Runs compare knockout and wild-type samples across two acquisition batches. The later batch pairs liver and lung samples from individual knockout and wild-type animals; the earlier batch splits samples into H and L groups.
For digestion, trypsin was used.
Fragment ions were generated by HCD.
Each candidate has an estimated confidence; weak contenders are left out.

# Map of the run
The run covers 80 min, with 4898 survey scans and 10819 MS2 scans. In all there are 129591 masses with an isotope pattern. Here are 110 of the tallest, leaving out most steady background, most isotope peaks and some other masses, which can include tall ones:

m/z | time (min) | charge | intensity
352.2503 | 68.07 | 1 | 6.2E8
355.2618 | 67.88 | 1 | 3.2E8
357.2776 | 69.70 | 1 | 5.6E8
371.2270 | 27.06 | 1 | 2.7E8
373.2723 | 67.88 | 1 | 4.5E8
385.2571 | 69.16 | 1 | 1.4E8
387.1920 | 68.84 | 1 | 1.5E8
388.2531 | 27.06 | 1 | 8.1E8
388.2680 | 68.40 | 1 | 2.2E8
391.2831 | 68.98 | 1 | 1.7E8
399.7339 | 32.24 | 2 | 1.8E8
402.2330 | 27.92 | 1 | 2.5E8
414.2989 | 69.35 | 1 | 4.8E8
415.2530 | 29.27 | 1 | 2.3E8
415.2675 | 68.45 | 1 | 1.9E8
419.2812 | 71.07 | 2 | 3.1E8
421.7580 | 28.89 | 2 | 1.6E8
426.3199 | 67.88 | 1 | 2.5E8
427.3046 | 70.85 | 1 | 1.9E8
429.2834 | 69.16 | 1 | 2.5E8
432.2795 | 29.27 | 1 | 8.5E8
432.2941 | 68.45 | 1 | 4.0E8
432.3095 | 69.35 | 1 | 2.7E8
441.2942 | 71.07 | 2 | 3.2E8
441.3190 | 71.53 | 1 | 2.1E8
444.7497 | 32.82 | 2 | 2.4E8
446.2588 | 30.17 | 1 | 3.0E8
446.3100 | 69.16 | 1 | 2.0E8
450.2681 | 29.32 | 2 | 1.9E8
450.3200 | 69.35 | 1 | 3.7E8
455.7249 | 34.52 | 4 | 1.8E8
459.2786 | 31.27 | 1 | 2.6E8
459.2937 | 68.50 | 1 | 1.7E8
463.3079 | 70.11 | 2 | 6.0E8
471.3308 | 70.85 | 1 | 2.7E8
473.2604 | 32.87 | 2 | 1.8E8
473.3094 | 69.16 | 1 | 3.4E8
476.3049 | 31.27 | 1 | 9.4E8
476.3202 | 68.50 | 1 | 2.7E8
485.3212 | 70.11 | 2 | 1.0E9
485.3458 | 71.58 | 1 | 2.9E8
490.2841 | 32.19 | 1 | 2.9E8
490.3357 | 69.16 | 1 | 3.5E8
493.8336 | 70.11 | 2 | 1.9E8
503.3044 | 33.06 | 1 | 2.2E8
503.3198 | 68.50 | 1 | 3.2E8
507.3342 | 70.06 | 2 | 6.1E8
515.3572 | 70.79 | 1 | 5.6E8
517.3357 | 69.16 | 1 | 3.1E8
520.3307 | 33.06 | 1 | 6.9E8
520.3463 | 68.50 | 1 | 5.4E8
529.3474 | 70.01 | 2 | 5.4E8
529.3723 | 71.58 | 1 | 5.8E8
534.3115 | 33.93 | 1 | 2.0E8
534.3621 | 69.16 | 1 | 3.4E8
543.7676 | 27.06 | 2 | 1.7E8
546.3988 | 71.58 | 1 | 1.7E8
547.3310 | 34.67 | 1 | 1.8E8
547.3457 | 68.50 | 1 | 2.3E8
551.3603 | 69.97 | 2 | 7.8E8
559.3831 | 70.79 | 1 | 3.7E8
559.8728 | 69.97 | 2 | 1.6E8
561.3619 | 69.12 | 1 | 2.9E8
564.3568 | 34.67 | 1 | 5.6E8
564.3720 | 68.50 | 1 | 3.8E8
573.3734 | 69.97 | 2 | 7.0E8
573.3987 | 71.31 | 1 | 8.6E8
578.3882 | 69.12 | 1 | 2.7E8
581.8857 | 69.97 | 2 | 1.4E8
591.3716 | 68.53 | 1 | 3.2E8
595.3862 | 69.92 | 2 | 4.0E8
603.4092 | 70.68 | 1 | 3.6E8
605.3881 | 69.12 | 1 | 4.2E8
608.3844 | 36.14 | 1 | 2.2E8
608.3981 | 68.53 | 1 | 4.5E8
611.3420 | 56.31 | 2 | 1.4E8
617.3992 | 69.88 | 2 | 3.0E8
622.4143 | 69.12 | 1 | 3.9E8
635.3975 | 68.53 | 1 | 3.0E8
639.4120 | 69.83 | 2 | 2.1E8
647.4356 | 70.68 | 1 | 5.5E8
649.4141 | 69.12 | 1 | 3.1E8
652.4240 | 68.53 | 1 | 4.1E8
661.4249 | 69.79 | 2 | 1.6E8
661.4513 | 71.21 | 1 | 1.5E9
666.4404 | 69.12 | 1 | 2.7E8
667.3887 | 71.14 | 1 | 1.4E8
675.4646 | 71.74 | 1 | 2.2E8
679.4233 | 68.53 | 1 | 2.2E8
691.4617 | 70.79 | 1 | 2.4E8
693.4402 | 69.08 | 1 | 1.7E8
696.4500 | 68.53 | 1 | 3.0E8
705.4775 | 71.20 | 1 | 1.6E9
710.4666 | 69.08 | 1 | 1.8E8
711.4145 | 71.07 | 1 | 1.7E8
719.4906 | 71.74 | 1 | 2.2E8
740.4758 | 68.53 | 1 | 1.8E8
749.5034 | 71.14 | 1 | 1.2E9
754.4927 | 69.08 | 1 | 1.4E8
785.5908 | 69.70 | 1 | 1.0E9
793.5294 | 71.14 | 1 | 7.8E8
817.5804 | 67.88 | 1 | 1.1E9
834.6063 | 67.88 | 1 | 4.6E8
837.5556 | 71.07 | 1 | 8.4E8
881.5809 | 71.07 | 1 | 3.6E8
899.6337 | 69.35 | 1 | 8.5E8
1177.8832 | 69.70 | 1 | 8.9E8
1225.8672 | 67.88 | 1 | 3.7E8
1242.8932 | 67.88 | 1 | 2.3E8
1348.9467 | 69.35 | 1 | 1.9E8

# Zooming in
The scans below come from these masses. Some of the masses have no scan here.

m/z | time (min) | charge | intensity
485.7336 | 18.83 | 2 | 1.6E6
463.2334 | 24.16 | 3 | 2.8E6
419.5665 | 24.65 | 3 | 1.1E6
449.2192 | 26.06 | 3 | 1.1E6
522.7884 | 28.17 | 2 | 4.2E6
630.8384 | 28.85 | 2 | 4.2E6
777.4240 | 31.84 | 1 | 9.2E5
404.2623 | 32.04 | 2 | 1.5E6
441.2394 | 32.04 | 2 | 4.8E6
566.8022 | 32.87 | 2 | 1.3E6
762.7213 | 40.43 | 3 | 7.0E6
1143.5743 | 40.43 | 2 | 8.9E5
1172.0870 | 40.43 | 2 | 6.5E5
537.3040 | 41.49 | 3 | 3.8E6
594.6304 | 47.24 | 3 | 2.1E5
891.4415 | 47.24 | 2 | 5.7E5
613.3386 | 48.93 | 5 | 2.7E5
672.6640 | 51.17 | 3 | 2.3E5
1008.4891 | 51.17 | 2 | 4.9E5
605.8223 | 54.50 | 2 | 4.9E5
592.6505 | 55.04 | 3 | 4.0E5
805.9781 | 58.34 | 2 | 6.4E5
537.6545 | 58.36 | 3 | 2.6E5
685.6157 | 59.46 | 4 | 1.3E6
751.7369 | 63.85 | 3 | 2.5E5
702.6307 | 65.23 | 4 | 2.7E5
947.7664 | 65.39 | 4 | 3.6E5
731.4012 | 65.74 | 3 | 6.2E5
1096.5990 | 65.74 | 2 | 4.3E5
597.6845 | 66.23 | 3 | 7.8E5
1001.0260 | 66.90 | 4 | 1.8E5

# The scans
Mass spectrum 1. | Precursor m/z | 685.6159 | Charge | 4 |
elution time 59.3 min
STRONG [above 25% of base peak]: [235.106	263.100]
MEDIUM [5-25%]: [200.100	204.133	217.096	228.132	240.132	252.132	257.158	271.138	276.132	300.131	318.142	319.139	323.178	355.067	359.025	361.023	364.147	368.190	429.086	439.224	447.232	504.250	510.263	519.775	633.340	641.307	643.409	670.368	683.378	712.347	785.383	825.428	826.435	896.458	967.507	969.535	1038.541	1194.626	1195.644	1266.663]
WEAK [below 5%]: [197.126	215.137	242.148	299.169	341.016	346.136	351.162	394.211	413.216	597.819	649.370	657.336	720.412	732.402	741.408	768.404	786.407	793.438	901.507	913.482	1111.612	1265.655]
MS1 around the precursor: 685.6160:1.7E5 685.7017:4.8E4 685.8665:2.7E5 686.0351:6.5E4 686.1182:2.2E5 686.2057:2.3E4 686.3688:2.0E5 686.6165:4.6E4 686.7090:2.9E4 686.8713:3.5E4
Candidate: DFTPAAQAAFQKVVAGVAAALAH(cam)KYH (prob. 0.65) / DFTPAAQAAFQKVVAGVAAALAHK(cam)YH (prob. 0.05)
Peaks accounted for (first sequence): 200.10 = int. AQ | 228.13 = int. VAG | 235.11 = a2 | 240.13 = int. PAA | 242.15 = int. VAA | 257.16 = int. QK | 263.10 = b2 | 271.14 = int. AAQ | 276.13 = int. FQ | 299.17 = int. AGVA | 319.14 = y2 | 323.18 = y8+++ | 346.14 = b3-H2O | 364.15 = b3 | 368.19 = int. PAAQ | 413.22 = y6++ | 439.22 = int. PAAQA | 447.23 = y3 | 510.26 = int. PAAQAA | 519.78 = y9++ | 597.82 = y11++ | 633.34 = y12++ | 641.31 = y4 | 670.37 = y19+++ | 712.35 = y5 | 732.40 = y14++ | 825.43 = y6 | 826.44 = y24+++ | 896.46 = y7 | 913.48 = b19-H2O++ | 967.51 = y8 | 969.54 = y18++ | 1038.54 = y9 | 1194.63 = y11 | 1265.66 = y12 | 1266.66 = y12 isotope

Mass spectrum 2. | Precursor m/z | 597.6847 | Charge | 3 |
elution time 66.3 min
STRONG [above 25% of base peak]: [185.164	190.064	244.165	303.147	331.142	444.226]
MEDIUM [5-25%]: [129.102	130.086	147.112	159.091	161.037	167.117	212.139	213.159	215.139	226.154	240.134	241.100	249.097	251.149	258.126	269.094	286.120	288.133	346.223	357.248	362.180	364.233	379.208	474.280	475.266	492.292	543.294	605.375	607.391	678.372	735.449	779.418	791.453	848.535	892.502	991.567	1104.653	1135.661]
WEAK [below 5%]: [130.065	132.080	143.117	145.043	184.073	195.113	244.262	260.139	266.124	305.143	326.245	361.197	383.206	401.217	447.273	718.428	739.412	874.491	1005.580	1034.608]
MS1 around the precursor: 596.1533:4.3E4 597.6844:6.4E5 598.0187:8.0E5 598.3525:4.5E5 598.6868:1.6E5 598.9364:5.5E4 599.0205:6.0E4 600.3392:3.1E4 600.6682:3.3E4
Candidate: (cam)-C(cam)ILVITWIQHLIPK (prob. 0.70)
Peaks accounted for: 129.10 = y1-H2O | 130.09 = y1-NH3 | 147.11 = y1 | 159.09 = imm W | 185.16 = int. LV-CO | 190.06 = a1 | 213.16 = int. LV | 215.14 = int. IT | 226.15 = y2-H2O | 244.17 = y2 | 251.15 = int. HL | 260.14 = int. TW-CO | 266.12 = int. QH | 288.13 = int. TW | 303.15 = a2 | 326.25 = int. ILV | 331.14 = b2 | 357.25 = y3 | 364.23 = int. HLI | 379.21 = int. IQH | 383.21 = int. ITW-H2O | 401.22 = int. ITW | 444.23 = b3 | 492.29 = int. IQHL | 543.29 = b4 | 607.39 = y5 | 718.43 = y6-NH3 | 735.45 = y6 | 739.41 = b6-H2O | 848.54 = y7 | 1034.61 = y8 | 1135.66 = y9

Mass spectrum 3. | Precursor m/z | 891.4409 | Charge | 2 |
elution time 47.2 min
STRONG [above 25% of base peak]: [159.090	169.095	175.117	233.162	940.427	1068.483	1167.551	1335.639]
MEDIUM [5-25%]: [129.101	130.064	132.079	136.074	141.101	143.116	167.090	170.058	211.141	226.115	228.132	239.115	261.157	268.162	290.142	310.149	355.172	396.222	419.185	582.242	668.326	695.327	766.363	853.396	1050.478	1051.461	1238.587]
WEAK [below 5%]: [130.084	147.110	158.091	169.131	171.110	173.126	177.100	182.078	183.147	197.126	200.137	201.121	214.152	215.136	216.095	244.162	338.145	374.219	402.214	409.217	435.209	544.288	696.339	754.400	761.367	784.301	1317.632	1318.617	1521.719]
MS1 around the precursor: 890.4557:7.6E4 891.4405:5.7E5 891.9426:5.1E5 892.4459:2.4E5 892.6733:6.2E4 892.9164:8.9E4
Candidate: FIWPAVQSSALYEDR (prob. 0.90)
Peaks accounted for: 136.07 = imm Y | 141.10 = int. PA-CO | 143.12 = int. AV-CO | 158.09 = y1-NH3 | 159.09 = imm W | 169.10 = int. PA | 171.11 = int. AV | 175.12 = y1 | 200.14 = int. VQ-CO | 216.10 = int. QS | 228.13 = int. VQ | 233.16 = a2 | 261.16 = b2 | 268.16 = int. PAV | 290.14 = y2 | 355.17 = int. WPA | 396.22 = int. PAVQ | 419.19 = y3 | 544.29 = b4 | 582.24 = y4 | 668.33 = y12++ | 695.33 = y5 | 761.37 = y13++ | 766.36 = y6 | 853.40 = y7 | 940.43 = y8 | 1050.48 = y9-H2O | 1051.46 = y9-NH3 | 1068.48 = y9 | 1167.55 = y10 | 1238.59 = y11 | 1317.63 = y12-H2O | 1318.62 = y12-NH3 | 1335.64 = y12 | 1521.72 = y13

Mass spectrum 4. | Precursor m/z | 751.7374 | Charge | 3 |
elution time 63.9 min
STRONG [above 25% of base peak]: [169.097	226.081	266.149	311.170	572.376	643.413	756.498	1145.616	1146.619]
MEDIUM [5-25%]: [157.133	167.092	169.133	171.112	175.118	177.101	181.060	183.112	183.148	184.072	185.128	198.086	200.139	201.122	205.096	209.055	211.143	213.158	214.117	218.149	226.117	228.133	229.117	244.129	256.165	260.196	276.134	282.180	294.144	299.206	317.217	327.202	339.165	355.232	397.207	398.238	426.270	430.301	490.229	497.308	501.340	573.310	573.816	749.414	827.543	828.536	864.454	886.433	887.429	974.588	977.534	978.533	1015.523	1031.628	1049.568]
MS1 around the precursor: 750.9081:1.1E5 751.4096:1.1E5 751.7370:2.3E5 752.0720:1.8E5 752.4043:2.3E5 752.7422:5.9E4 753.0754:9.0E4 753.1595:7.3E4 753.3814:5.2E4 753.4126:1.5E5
Candidate: LDAGSFGTM(ox)GVGLGFAIAAALVAK (prob. 0.99)
Peaks accounted for: 200.14 = y2-H2O | 201.12 = a2 | 214.12 = int. GVG | 218.15 = y2 | 228.13 = int. GLG | 229.12 = b2 | 256.17 = int. AIA | 276.13 = int. GFA | 299.21 = y3-H2O | 317.22 = y3 | 327.20 = int. GVGL | 339.17 = b4-H2O | 355.23 = int. AALV | 430.30 = y4 | 501.34 = y5 | 572.38 = y6 | 643.41 = y7 | 756.50 = y8 | 827.54 = y9 | 974.59 = y10 | 977.53 = y21++ | 1031.63 = y11

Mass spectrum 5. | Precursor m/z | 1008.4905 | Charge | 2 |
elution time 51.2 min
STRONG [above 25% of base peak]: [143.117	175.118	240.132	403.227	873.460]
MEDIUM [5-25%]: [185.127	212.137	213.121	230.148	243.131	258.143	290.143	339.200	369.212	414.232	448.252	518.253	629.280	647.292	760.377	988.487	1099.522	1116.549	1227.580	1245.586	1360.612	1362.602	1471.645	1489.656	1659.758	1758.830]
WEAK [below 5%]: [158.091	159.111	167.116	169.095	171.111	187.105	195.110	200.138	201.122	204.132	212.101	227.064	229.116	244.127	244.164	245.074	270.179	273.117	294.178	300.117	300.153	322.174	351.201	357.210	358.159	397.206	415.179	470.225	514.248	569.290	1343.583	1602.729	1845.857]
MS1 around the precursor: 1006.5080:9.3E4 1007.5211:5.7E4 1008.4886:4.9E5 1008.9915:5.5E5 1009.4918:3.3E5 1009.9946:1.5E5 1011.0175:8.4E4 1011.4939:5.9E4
Candidate: (cam)-LSVGLEDEQDLLEDLDR (prob. 0.85)
Peaks accounted for: 143.12 = a1 | 158.09 = y1-NH3 | 159.11 = int. SV-CO | 169.10 = int. SV-H2O | 171.11 = b1 | 175.12 = y1 | 187.11 = int. SV | 201.12 = int. DL-CO | 227.06 = int. ED-H2O | 229.12 = int. DL | 230.15 = a2 | 240.13 = b2-H2O | 243.13 = int. LE | 244.13 = int. SVG | 245.07 = int. ED | 258.14 = b2 | 270.18 = int. VGL | 273.12 = y2-NH3 | 290.14 = y2 | 300.15 = int. GLE | 339.20 = b3-H2O | 357.21 = b3 | 358.16 = int. LED | 403.23 = y3 | 414.23 = b4 | 415.18 = int. GLED | 518.25 = y4 | 629.28 = y5-H2O | 647.29 = y5 | 760.38 = y6 | 873.46 = y7 | 988.49 = y8 | 1099.52 = y9-NH3 | 1116.55 = y9 | 1227.58 = y10-H2O | 1245.59 = y10 | 1343.58 = y11-NH3 | 1360.61 = y11 | 1471.65 = y12-H2O | 1489.66 = y12 | 1602.73 = y13 | 1659.76 = y14 | 1758.83 = y15 | 1845.86 = y16

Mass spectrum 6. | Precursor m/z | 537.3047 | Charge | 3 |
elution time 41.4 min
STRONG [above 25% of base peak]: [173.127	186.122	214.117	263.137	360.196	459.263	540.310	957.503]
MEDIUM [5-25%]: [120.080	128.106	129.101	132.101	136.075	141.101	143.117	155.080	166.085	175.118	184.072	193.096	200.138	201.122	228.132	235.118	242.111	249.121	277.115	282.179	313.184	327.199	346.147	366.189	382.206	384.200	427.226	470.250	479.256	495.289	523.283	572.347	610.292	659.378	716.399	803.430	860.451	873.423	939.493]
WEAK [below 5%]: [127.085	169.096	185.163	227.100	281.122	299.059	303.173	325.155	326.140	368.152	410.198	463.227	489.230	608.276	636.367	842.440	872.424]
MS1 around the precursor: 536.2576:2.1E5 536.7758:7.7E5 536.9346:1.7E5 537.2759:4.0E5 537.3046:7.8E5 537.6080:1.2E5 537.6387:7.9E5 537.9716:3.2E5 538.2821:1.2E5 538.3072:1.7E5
Candidate: (cam)-GVVNILPGSGSLVGQR (prob. 0.70)
Peaks accounted for: 127.09 = int. PG-CO | 155.08 = int. PG | 173.13 = int. SL-CO | 175.12 = y1 | 186.12 = a2 | 200.14 = int. NI-CO | 201.12 = int. SL | 214.12 = b2 | 228.13 = int. NI | 242.11 = int. PGS | 303.17 = y2 | 313.18 = b3 | 327.20 = int. VNI | 360.20 = y3 | 410.20 = b4-NH3 | 427.23 = b4 | 459.26 = y4 | 470.25 = y10-H2O++ | 479.26 = y10++ | 523.28 = b5-NH3 | 540.31 = b5 | 572.35 = y5 | 636.37 = b6-NH3 | 659.38 = y6 | 716.40 = y7 | 803.43 = y8 | 842.44 = y9-H2O | 860.45 = y9 | 939.49 = y10-H2O | 957.50 = y10

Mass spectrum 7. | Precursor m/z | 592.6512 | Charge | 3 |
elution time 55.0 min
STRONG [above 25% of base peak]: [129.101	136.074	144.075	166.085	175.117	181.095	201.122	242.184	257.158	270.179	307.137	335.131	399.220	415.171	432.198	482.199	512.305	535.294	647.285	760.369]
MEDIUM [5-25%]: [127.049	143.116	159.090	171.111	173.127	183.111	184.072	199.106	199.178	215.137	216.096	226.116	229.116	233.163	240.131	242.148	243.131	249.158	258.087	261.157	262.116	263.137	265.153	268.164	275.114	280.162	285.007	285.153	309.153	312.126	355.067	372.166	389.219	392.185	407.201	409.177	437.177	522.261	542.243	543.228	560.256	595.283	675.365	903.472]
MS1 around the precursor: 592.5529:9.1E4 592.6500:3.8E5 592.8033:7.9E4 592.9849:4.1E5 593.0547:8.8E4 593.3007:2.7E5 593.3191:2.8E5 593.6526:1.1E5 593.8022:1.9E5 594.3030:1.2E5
Candidate: (cam)-VLELYLDLLSQPC(cam)R (prob. 0.75)
Peaks accounted for: 129.10 = a1 | 136.07 = imm Y | 173.13 = int. LS-CO | 175.12 = y1 | 183.11 = int. LS-H2O | 201.12 = int. LS | 215.14 = int. LE-CO | 216.10 = int. SQ | 226.12 = int. QP | 229.12 = int. LD | 242.18 = a2 | 243.13 = int. LE | 258.09 = int. PC(cam) | 270.18 = b2 | 399.22 = b3 | 415.17 = y3-NH3 | 432.20 = y3 | 512.31 = b4 | 542.24 = y4-H2O | 543.23 = y4-NH3 | 560.26 = y4 | 647.29 = y5 | 675.37 = b5 | 760.37 = y6 | 903.47 = b7

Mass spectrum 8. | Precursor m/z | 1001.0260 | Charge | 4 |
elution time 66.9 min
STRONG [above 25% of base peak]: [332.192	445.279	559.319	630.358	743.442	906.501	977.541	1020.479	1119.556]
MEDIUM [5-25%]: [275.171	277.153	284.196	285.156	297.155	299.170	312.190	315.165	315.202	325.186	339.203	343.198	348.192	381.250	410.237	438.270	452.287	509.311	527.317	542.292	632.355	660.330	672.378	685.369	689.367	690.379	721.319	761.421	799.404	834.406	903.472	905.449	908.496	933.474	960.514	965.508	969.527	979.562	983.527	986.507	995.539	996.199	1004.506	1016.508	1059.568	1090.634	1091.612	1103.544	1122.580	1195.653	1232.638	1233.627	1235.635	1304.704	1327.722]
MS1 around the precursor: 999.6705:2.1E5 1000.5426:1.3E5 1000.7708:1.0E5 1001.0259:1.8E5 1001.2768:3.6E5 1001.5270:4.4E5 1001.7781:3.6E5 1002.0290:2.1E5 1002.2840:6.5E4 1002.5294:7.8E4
Candidate: GSVVLAYSGGLDTSC(cam)ILVWLKEQGYDVIAYLANIGQK (prob. 0.90)
Peaks accounted for: 275.17 = y2 | 277.15 = int. YL | 284.20 = int. VLA | 285.16 = int. NIG | 299.17 = int. LAN | 315.17 = y3-NH3 | 315.20 = a4 | 325.19 = b4-H2O | 332.19 = y3 | 343.20 = b4 | 348.19 = int. LAY | 438.27 = b5-H2O | 445.28 = y4 | 509.31 = b6-H2O | 527.32 = b6 | 542.29 = y5-NH3 | 559.32 = y5 | 630.36 = y6 | 672.38 = b7-H2O | 690.38 = b7 | 743.44 = y7 | 906.50 = y8 | 960.51 = y9-NH3 | 977.54 = y9 | 1090.63 = y10 | 1119.56 = b12 | 1304.70 = y12

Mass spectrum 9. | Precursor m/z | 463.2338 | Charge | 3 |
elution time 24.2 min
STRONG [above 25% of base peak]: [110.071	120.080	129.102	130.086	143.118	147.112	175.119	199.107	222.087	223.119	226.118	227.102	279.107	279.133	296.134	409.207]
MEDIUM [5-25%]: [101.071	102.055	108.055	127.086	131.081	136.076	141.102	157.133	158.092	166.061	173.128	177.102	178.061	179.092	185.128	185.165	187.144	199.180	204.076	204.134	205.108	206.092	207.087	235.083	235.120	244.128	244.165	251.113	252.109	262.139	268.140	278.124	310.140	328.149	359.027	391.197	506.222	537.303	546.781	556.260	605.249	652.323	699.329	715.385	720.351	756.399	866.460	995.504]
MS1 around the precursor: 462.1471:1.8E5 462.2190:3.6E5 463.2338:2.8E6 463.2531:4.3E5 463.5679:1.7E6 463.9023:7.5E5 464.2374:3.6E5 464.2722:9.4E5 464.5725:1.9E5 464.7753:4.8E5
Candidate: (cam)-THPETLDKFDK (prob. 0.50) / TH(cam)PETLDKFDK (prob. 0.25)
Peaks accounted for (first sequence): 102.06 = imm E | 110.07 = imm H | 120.08 = imm F | 129.10 = y1-H2O | 130.09 = y1-NH3 | 131.08 = a1 | 147.11 = y1 | 205.11 = y3++ | 244.13 = y2-H2O | 262.14 = y2 | 268.14 = a2 | 278.12 = b2-H2O | 296.13 = b2 | 310.14 = int. PET-H2O | 328.15 = int. PET | 391.20 = y3-H2O | 409.21 = y3 | 506.22 = int. DKFD | 537.30 = y4 | 546.78 = y9++ | 556.26 = int. PETLD | 652.32 = y5 | 866.46 = y7 | 995.50 = y8

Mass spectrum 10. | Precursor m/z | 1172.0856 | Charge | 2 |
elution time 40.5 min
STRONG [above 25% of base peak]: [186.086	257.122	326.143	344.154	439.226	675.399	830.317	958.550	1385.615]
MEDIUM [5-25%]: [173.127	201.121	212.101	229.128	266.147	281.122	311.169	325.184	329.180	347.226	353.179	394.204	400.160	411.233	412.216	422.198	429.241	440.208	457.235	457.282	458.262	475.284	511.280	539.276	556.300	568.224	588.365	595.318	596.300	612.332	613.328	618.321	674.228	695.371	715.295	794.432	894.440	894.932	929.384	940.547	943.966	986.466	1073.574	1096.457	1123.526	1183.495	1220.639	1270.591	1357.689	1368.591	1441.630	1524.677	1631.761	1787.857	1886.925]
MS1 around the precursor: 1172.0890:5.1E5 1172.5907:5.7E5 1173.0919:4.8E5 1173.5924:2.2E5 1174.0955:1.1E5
Candidate: (cam)-AGASIVGVNC(cam)HFDPSVSLQTVK (prob. 0.70)
Peaks accounted for: 173.13 = int. SI-CO | 186.09 = b2 | 201.12 = int. SI | 229.13 = a3 | 257.12 = b3 | 311.17 = int. SLQ-H2O | 326.14 = b4-H2O | 329.18 = int. SLQ | 344.15 = b4 | 347.23 = y3 | 400.16 = int. HFD | 429.24 = a5 | 439.23 = b5-H2O | 457.24 = b5 | 458.26 = y4-NH3 | 475.28 = y4 | 556.30 = b6 | 588.37 = y5 | 595.32 = b7-H2O | 612.33 = int. PSVSLQ | 613.33 = b7 | 675.40 = y6 | 894.44 = y16++ | 940.55 = y9-H2O | 943.97 = y17++ | 958.55 = y9 | 986.47 = b10 | 1073.57 = y10 | 1123.53 = b11 | 1220.64 = y11 | 1270.59 = b12 | 1357.69 = y12 | 1368.59 = b13-NH3 | 1385.62 = b13 | 1631.76 = y14 | 1787.86 = y16 | 1886.93 = y17

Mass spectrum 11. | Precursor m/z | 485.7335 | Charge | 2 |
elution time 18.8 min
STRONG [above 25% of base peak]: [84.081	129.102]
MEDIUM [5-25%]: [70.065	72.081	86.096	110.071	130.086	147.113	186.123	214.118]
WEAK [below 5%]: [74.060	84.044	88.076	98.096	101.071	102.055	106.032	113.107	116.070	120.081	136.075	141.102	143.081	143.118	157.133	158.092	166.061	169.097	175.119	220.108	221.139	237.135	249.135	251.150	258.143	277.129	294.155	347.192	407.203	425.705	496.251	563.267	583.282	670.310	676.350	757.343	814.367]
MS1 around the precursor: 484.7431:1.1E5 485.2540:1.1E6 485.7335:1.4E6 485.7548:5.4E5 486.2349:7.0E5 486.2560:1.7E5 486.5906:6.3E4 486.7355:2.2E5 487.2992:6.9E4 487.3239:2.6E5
Candidate: (cam)-VGSSSSSFR (prob. 0.75)
Peaks accounted for: 72.08 = imm V | 120.08 = imm F | 129.10 = a1 | 158.09 = y1-NH3 | 175.12 = y1 | 186.12 = a2 | 214.12 = b2 | 496.25 = y4 | 583.28 = y5 | 670.31 = y6 | 757.34 = y7 | 814.37 = y8

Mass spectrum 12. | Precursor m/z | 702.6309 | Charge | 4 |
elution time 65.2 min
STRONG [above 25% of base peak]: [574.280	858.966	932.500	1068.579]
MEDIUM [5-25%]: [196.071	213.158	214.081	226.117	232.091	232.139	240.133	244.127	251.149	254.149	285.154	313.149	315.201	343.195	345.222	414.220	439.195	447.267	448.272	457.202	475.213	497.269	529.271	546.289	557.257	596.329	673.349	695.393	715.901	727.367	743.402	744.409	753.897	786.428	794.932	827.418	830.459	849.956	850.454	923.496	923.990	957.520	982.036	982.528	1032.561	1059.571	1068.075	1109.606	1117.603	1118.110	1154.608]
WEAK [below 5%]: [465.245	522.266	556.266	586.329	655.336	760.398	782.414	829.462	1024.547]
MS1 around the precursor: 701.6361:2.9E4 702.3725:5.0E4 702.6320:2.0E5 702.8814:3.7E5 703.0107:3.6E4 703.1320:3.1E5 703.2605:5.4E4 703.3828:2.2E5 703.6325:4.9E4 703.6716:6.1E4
Candidate: (cam)-SSVSGVVATVFGATGFLGRYVVNHLGR (prob. 0.65)
Peaks accounted for: 214.08 = b2-H2O | 226.12 = int. VSG-H2O | 232.09 = b2 | 232.14 = y2 | 244.13 = int. VSG | 251.15 = int. HL | 313.15 = b3-H2O | 343.20 = int. VSGV | 345.22 = y3 | 457.20 = b5-H2O | 475.21 = b5 | 546.29 = a6 | 556.27 = b6-H2O | 574.28 = b6 | 596.33 = y5 | 655.34 = b7-H2O | 673.35 = b7 | 695.39 = y6 | 715.90 = y12++ | 744.41 = y13++ | 786.43 = y14-NH3++ | 794.93 = y14++ | 827.42 = b9-H2O | 830.46 = y15++ | 849.96 = y16-H2O++ | 850.45 = y16-NH3++ | 858.97 = y16++ | 923.50 = y17-H2O++ | 923.99 = y17-NH3++ | 932.50 = y17++ | 957.52 = y8 | 982.04 = y18++ | 1032.56 = y19++ | 1059.57 = y20-NH3++ | 1068.08 = y20++ | 1068.58 = y20++ isotope | 1117.60 = y21++ | 1118.11 = y21++ isotope | 1154.61 = b23-H2O++

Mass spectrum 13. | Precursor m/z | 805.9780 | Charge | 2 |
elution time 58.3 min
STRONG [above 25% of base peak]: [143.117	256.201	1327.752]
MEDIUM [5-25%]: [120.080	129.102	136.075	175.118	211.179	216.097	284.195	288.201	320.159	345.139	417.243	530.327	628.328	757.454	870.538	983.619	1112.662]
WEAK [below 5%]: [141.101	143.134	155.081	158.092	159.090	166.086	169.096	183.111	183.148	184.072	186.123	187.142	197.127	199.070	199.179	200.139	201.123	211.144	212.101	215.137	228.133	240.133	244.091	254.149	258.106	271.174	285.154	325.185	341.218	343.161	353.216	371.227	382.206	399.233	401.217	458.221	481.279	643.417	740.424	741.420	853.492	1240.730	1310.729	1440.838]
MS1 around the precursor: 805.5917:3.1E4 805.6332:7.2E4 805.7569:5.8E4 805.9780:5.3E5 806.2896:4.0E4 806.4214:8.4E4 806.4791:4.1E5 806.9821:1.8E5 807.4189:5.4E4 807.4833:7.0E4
Candidate: (cam)-IISQEILNLIELR (prob. 0.85)
Peaks accounted for: 143.12 = a1 | 158.09 = y1-NH3 | 175.12 = y1 | 183.11 = int. IS-H2O | 200.14 = int. LN-CO | 201.12 = int. IS | 216.10 = int. SQ | 228.13 = int. LN | 256.20 = a2 | 258.11 = int. QE | 271.17 = y2-NH3 | 284.20 = b2 | 288.20 = y2 | 341.22 = int. ILN | 345.14 = int. SQE | 353.22 = b3-H2O | 371.23 = b3 | 399.23 = y3-H2O | 417.24 = y3 | 458.22 = int. ISQE | 481.28 = b4-H2O | 530.33 = y4 | 628.33 = b5 | 643.42 = y5 | 740.42 = y6-NH3 | 757.45 = y6 | 870.54 = y7 | 983.62 = y8 | 1112.66 = y9 | 1240.73 = y10 | 1310.73 = y11-NH3 | 1327.75 = y11 | 1440.84 = y12

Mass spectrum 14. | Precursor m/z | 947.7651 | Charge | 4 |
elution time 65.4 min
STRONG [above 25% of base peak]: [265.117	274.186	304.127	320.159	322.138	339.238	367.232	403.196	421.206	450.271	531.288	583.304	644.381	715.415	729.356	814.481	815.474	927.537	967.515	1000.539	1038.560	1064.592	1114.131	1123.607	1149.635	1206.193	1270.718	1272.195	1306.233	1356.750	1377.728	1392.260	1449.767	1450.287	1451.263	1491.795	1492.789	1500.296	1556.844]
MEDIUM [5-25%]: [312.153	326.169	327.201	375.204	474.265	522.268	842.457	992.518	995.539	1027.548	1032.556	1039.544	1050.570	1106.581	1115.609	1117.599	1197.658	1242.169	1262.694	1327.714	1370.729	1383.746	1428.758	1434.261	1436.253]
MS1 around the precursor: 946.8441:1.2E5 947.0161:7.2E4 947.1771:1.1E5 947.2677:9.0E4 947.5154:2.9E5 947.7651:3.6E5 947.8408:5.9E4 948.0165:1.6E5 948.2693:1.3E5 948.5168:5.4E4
Candidate: VGYTPGVLTDATAELAVSLLLTTC(cam)RRLPEAIEEVK picked at isotope +2 (prob. 0.90)
Peaks accounted for: 304.13 = int. GYT-H2O | 320.16 = b3 | 322.14 = int. GYT | 367.23 = int. PGVL | 403.20 = b4-H2O | 421.21 = b4 | 583.30 = int. PGVLTD | 842.46 = y14-H2O++ | 1000.54 = y27+++ | 1027.55 = y9 | 1064.59 = y18++ | 1114.13 = y19++ | 1149.64 = y20++ | 1197.66 = y21-NH3++ | 1206.19 = y21++ | 1270.72 = y22++ | 1306.23 = y23++ | 1356.75 = y24++ | 1383.75 = y25-NH3++ | 1392.26 = y25++ | 1449.77 = y26++ | 1491.80 = y27-NH3++ | 1500.30 = y27++ | 1556.84 = y28++

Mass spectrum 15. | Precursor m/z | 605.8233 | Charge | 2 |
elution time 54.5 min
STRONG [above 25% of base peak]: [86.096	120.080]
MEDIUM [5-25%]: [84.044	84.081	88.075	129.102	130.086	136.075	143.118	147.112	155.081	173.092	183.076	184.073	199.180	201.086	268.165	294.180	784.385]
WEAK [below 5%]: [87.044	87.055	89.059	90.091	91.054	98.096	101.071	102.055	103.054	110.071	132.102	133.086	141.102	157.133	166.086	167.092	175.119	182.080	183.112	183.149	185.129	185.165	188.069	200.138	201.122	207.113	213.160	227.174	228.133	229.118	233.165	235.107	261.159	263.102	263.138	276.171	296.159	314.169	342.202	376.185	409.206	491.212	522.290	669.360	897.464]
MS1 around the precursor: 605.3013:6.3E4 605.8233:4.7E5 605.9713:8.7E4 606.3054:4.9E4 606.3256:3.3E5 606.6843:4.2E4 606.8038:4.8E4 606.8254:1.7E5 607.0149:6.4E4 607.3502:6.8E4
Candidate: EAILDFLDFK (prob. 0.99)
Peaks accounted for: 84.04 = imm E-H2O | 84.08 = imm K-NH3 | 86.10 = imm L/I | 102.06 = a1 | 120.08 = imm F | 129.10 = y1-H2O | 130.09 = y1-NH3 | 147.11 = y1 | 157.13 = int. AI-CO | 173.09 = a2 | 183.08 = b2-H2O | 185.13 = int. AI | 199.18 = int. IL-CO | 201.09 = b2 | 201.12 = int. LD-CO | 227.17 = int. IL | 229.12 = int. LD | 233.17 = int. FL-CO | 235.11 = int. DF-CO | 261.16 = int. FL | 263.10 = int. DF | 276.17 = y2-H2O | 294.18 = y2 | 296.16 = b3-H2O | 314.17 = b3 | 342.20 = int. ILD | 376.19 = int. LDF | 409.21 = y3 | 491.21 = int. DFLD | 522.29 = y4 | 669.36 = y5 | 784.39 = y6 | 897.46 = y7

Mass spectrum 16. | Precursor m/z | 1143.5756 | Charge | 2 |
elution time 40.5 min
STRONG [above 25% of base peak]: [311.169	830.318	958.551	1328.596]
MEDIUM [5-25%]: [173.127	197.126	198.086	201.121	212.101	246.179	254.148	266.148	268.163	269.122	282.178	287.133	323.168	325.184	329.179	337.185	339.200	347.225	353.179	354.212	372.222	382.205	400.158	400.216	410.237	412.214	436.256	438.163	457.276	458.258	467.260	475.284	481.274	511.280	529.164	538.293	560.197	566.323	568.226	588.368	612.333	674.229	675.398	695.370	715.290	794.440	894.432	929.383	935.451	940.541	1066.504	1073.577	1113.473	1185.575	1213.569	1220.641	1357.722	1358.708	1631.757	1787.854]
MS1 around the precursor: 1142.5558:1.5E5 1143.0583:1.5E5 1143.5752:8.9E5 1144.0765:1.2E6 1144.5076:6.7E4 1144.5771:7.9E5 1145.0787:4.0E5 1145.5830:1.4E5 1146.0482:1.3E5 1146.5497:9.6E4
Candidate: AGASIVGVNC(cam)HFDPSVSLQTVK (prob. 0.99)
Peaks accounted for: 173.13 = int. SI-CO | 201.12 = int. SI | 246.18 = y2 | 269.12 = b4-H2O | 287.13 = b4 | 311.17 = int. SLQ-H2O | 329.18 = int. SLQ | 347.23 = y3 | 372.22 = a5 | 382.21 = b5-H2O | 400.16 = int. HFD | 400.22 = b5 | 457.28 = y4-H2O | 458.26 = y4-NH3 | 475.28 = y4 | 481.27 = b6-H2O | 538.29 = b7-H2O | 588.37 = y5 | 612.33 = int. PSVSLQ | 675.40 = y6 | 894.43 = y16++ | 935.45 = y17-NH3++ | 940.54 = y9-H2O | 958.55 = y9 | 1066.50 = b11 | 1073.58 = y10 | 1185.58 = a12 | 1213.57 = b12 | 1220.64 = y11 | 1328.60 = b13 | 1631.76 = y14 | 1787.85 = y16

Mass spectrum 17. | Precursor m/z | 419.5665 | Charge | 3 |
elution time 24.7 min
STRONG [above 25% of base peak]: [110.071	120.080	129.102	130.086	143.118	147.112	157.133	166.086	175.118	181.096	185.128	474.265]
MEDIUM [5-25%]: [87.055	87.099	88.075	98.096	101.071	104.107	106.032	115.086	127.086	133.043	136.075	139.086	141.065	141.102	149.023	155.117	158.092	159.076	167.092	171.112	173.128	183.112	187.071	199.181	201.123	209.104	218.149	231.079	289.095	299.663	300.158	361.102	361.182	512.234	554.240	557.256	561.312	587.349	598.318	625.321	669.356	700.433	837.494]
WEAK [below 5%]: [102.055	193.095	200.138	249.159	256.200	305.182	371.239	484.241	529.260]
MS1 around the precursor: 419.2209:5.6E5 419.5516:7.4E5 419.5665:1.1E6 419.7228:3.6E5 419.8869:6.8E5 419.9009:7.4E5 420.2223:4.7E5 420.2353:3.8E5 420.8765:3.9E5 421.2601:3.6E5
Candidate: (cam)-GPAHHLLLGER (prob. 0.35) / GPAH(cam)HLLLGER (prob. 0.25) / LADLEGALQQAK (prob. 0.05)
Peaks accounted for (first sequence): 87.06 = a1 | 102.06 = imm E | 110.07 = imm H | 158.09 = y1-NH3 | 175.12 = y1 | 181.10 = y3++ | 361.18 = y3 | 474.27 = y4 | 529.26 = a5 | 557.26 = b5 | 587.35 = y5 | 700.43 = y6 | 837.49 = y7

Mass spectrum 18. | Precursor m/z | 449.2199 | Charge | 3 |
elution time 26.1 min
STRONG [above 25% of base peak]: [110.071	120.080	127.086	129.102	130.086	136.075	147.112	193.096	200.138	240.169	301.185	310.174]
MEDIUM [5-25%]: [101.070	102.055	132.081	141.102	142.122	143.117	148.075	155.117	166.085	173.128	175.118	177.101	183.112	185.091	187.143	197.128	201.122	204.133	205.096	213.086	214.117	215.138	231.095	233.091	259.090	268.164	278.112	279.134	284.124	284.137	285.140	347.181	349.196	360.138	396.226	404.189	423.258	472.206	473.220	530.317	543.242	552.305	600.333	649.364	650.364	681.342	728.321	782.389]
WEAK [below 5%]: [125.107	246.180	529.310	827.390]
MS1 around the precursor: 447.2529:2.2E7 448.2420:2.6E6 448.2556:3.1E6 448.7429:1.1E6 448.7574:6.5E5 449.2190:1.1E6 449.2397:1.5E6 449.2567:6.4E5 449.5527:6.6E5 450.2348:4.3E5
Candidate: (cam)-YGLQVGGAAC(cam)HR (prob. 0.40)
Peaks accounted for: 101.07 = imm Q | 110.07 = imm H | 136.08 = imm Y | 175.12 = y1 | 193.10 = a1 | 278.11 = b2 | 472.21 = y3 | 543.24 = y4 | 728.32 = y7 | 827.39 = y8

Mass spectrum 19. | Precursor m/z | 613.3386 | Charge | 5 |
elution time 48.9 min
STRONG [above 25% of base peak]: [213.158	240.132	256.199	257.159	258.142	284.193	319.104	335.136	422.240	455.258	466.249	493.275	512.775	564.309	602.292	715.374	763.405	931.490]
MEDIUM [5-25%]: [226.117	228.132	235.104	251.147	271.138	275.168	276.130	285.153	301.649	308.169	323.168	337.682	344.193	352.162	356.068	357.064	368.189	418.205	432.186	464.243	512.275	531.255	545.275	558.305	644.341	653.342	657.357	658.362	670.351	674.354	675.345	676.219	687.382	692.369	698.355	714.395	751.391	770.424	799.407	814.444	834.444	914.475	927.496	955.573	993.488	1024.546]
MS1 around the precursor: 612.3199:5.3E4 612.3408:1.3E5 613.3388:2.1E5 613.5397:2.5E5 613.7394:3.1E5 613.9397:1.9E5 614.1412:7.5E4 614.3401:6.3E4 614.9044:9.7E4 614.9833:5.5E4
Candidate: (cam)-LLGNM(ox)IVIVLGHHLGKDFTPAAQAAFQK (prob. 0.40)
Peaks accounted for: 213.16 = int. IV | 240.13 = int. PAA | 251.15 = int. HL | 256.20 = a2 | 257.16 = y2-H2O | 258.14 = y2-NH3 | 271.14 = int. AAQ | 275.17 = y2 | 276.13 = int. FQ | 284.19 = b2 | 285.15 = int. LGN | 308.17 = int. LGH | 319.10 = int. GNM(ox) | 368.19 = int. PAAQ | 418.21 = int. QAAF | 422.24 = y3 | 432.19 = int. LGNM(ox) | 455.26 = b4 | 466.25 = y9++ | 493.28 = y4 | 564.31 = y5 | 602.29 = b5 | 675.35 = y6-NH3 | 687.38 = a6 | 692.37 = y6 | 698.36 = b6-NH3 | 715.37 = b6 | 763.41 = y7 | 814.44 = b7 | 834.44 = y8 | 914.48 = y9-NH3 | 931.49 = y9

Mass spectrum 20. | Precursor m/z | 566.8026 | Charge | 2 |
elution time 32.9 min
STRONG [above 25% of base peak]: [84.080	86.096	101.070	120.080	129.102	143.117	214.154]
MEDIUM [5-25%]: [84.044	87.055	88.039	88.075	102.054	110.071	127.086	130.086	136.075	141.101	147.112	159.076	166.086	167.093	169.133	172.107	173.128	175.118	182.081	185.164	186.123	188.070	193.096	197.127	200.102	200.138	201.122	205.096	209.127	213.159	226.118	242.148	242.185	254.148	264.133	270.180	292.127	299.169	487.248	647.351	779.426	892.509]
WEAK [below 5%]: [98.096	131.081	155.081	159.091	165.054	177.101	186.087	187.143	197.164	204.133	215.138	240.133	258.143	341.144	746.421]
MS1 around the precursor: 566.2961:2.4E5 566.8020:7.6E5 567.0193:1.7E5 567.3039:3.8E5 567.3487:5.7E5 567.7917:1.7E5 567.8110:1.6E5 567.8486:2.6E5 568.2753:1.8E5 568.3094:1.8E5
Candidate: (cam)-AIGVTFPQDK (prob. 0.30)
Peaks accounted for: 84.04 = imm Q-NH3 | 84.08 = imm K-NH3 | 86.10 = imm L/I | 88.04 = imm D | 101.07 = a1 | 120.08 = imm F | 129.10 = y1-H2O | 130.09 = y1-NH3 | 147.11 = y1 | 214.15 = a2 | 240.13 = int. GVT-H2O | 242.15 = b2 | 258.14 = int. GVT | 270.18 = int. IGV | 299.17 = b3 | 341.14 = int. PQD | 487.25 = y4

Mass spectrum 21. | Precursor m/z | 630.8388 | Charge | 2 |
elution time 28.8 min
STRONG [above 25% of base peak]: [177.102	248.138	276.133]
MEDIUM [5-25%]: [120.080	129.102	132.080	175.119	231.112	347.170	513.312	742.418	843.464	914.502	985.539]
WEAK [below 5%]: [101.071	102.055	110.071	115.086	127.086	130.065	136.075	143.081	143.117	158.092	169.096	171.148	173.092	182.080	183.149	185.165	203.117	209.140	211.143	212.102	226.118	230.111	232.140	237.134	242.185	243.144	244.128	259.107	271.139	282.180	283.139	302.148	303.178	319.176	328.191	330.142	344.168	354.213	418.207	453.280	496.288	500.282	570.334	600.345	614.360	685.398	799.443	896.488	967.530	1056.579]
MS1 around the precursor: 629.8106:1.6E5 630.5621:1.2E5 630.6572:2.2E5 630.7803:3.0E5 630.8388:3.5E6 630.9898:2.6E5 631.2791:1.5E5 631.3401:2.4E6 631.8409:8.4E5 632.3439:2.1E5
Candidate: (cam)-FAAATGATPIAGR (prob. 0.85)
Peaks accounted for: 115.09 = int. AA-CO | 120.08 = imm F | 143.08 = int. AA | 158.09 = y1-NH3 | 173.09 = int. AT | 175.12 = y1 | 177.10 = a1 | 183.15 = int. PI-CO | 211.14 = int. PI | 212.10 = int. ATG-H2O | 226.12 = int. AAT-H2O | 230.11 = int. ATG | 232.14 = y2 | 244.13 = int. AAT | 248.14 = a2 | 276.13 = b2 | 282.18 = int. PIA | 303.18 = y3 | 319.18 = a3 | 347.17 = b3 | 418.21 = b4 | 496.29 = y5-NH3 | 513.31 = y5 | 614.36 = y6 | 685.40 = y7 | 742.42 = y8 | 843.46 = y9 | 896.49 = y10-H2O | 914.50 = y10 | 967.53 = y11-H2O | 985.54 = y11 | 1056.58 = y12

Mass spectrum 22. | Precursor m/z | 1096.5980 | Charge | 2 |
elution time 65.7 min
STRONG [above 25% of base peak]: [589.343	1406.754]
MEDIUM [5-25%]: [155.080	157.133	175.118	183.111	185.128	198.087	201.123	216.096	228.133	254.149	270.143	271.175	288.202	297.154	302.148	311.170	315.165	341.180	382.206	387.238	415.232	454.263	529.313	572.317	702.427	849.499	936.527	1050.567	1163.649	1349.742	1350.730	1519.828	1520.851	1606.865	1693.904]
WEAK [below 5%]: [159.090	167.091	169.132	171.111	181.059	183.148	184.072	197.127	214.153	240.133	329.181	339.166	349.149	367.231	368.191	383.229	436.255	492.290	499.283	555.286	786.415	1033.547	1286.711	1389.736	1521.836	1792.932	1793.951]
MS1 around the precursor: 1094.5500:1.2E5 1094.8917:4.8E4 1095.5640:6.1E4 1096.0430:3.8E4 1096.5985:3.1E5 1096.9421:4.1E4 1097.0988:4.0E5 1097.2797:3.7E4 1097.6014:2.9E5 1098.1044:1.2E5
Candidate: ALSQVSSLGWLNSFLPGFLR (prob. 0.99)
Peaks accounted for: 155.08 = int. PG | 157.13 = a2 | 159.09 = imm W | 171.11 = int. LG | 175.12 = y1 | 183.11 = int. LS-H2O | 185.13 = b2 | 198.09 = int. SQ-H2O | 201.12 = int. LS | 216.10 = int. SQ | 228.13 = int. QV | 254.15 = b3-H2O | 271.18 = y2-NH3 | 288.20 = y2 | 297.15 = int. SQV-H2O | 302.15 = int. PGF | 311.17 = int. LSQ-H2O | 315.17 = int. SQV | 329.18 = int. LSQ | 349.15 = int. NSF | 382.21 = b4-H2O | 415.23 = int. FLPG | 492.29 = y4 | 499.28 = b5 | 572.32 = y5-NH3 | 589.34 = y5 | 702.43 = y6 | 849.50 = y7 | 936.53 = y8 | 1033.55 = y9-NH3 | 1050.57 = y9 | 1163.65 = y10 | 1349.74 = y11 | 1389.74 = y12-NH3 | 1406.75 = y12 | 1519.83 = y13 | 1606.87 = y14 | 1693.90 = y15

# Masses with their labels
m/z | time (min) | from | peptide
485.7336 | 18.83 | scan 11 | (cam)-VGSSSSSFR (uncertain)
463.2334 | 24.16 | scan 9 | (cam)-THPETLDKFDK (uncertain)
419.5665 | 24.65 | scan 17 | (cam)-GPAHHLLLGER (only a guess)
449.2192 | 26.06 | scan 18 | (cam)-YGLQVGGAAC(cam)HR (only a guess)
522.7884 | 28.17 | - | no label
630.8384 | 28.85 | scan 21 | (cam)-FAAATGATPIAGR
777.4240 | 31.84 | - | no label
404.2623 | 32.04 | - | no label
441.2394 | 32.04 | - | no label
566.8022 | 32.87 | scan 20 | (cam)-AIGVTFPQDK (only a guess)
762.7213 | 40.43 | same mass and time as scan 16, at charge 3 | AGASIVGVNC(cam)HFDPSVSLQTVK
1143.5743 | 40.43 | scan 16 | AGASIVGVNC(cam)HFDPSVSLQTVK
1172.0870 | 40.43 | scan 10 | (cam)-AGASIVGVNC(cam)HFDPSVSLQTVK (uncertain)
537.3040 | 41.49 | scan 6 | (cam)-GVVNILPGSGSLVGQR (uncertain)
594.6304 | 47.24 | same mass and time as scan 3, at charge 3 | FIWPAVQSSALYEDR
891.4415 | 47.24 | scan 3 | FIWPAVQSSALYEDR
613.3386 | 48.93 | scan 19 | (cam)-LLGNM(ox)IVIVLGHHLGKDFTPAAQAAFQK (only a guess)
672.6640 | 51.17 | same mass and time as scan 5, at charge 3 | (cam)-LSVGLEDEQDLLEDLDR
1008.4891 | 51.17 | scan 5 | (cam)-LSVGLEDEQDLLEDLDR
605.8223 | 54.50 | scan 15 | EAILDFLDFK
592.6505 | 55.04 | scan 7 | (cam)-VLELYLDLLSQPC(cam)R (uncertain)
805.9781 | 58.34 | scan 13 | (cam)-IISQEILNLIELR
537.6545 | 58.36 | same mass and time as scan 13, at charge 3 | (cam)-IISQEILNLIELR
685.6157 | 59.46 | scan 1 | DFTPAAQAAFQKVVAGVAAALAH(cam)KYH (uncertain)
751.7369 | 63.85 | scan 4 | LDAGSFGTM(ox)GVGLGFAIAAALVAK
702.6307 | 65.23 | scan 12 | (cam)-SSVSGVVATVFGATGFLGRYVVNHLGR (uncertain)
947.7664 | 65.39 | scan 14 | VGYTPGVLTDATAELAVSLLLTTC(cam)RRLPEAIEEVK picked at isotope +2
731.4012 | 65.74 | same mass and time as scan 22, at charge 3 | ALSQVSSLGWLNSFLPGFLR
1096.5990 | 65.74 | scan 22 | ALSQVSSLGWLNSFLPGFLR
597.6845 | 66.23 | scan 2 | (cam)-C(cam)ILVITWIQHLIPK (uncertain)
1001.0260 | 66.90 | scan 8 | GSVVLAYSGGLDTSC(cam)ILVWLKEQGYDVIAYLANIGQK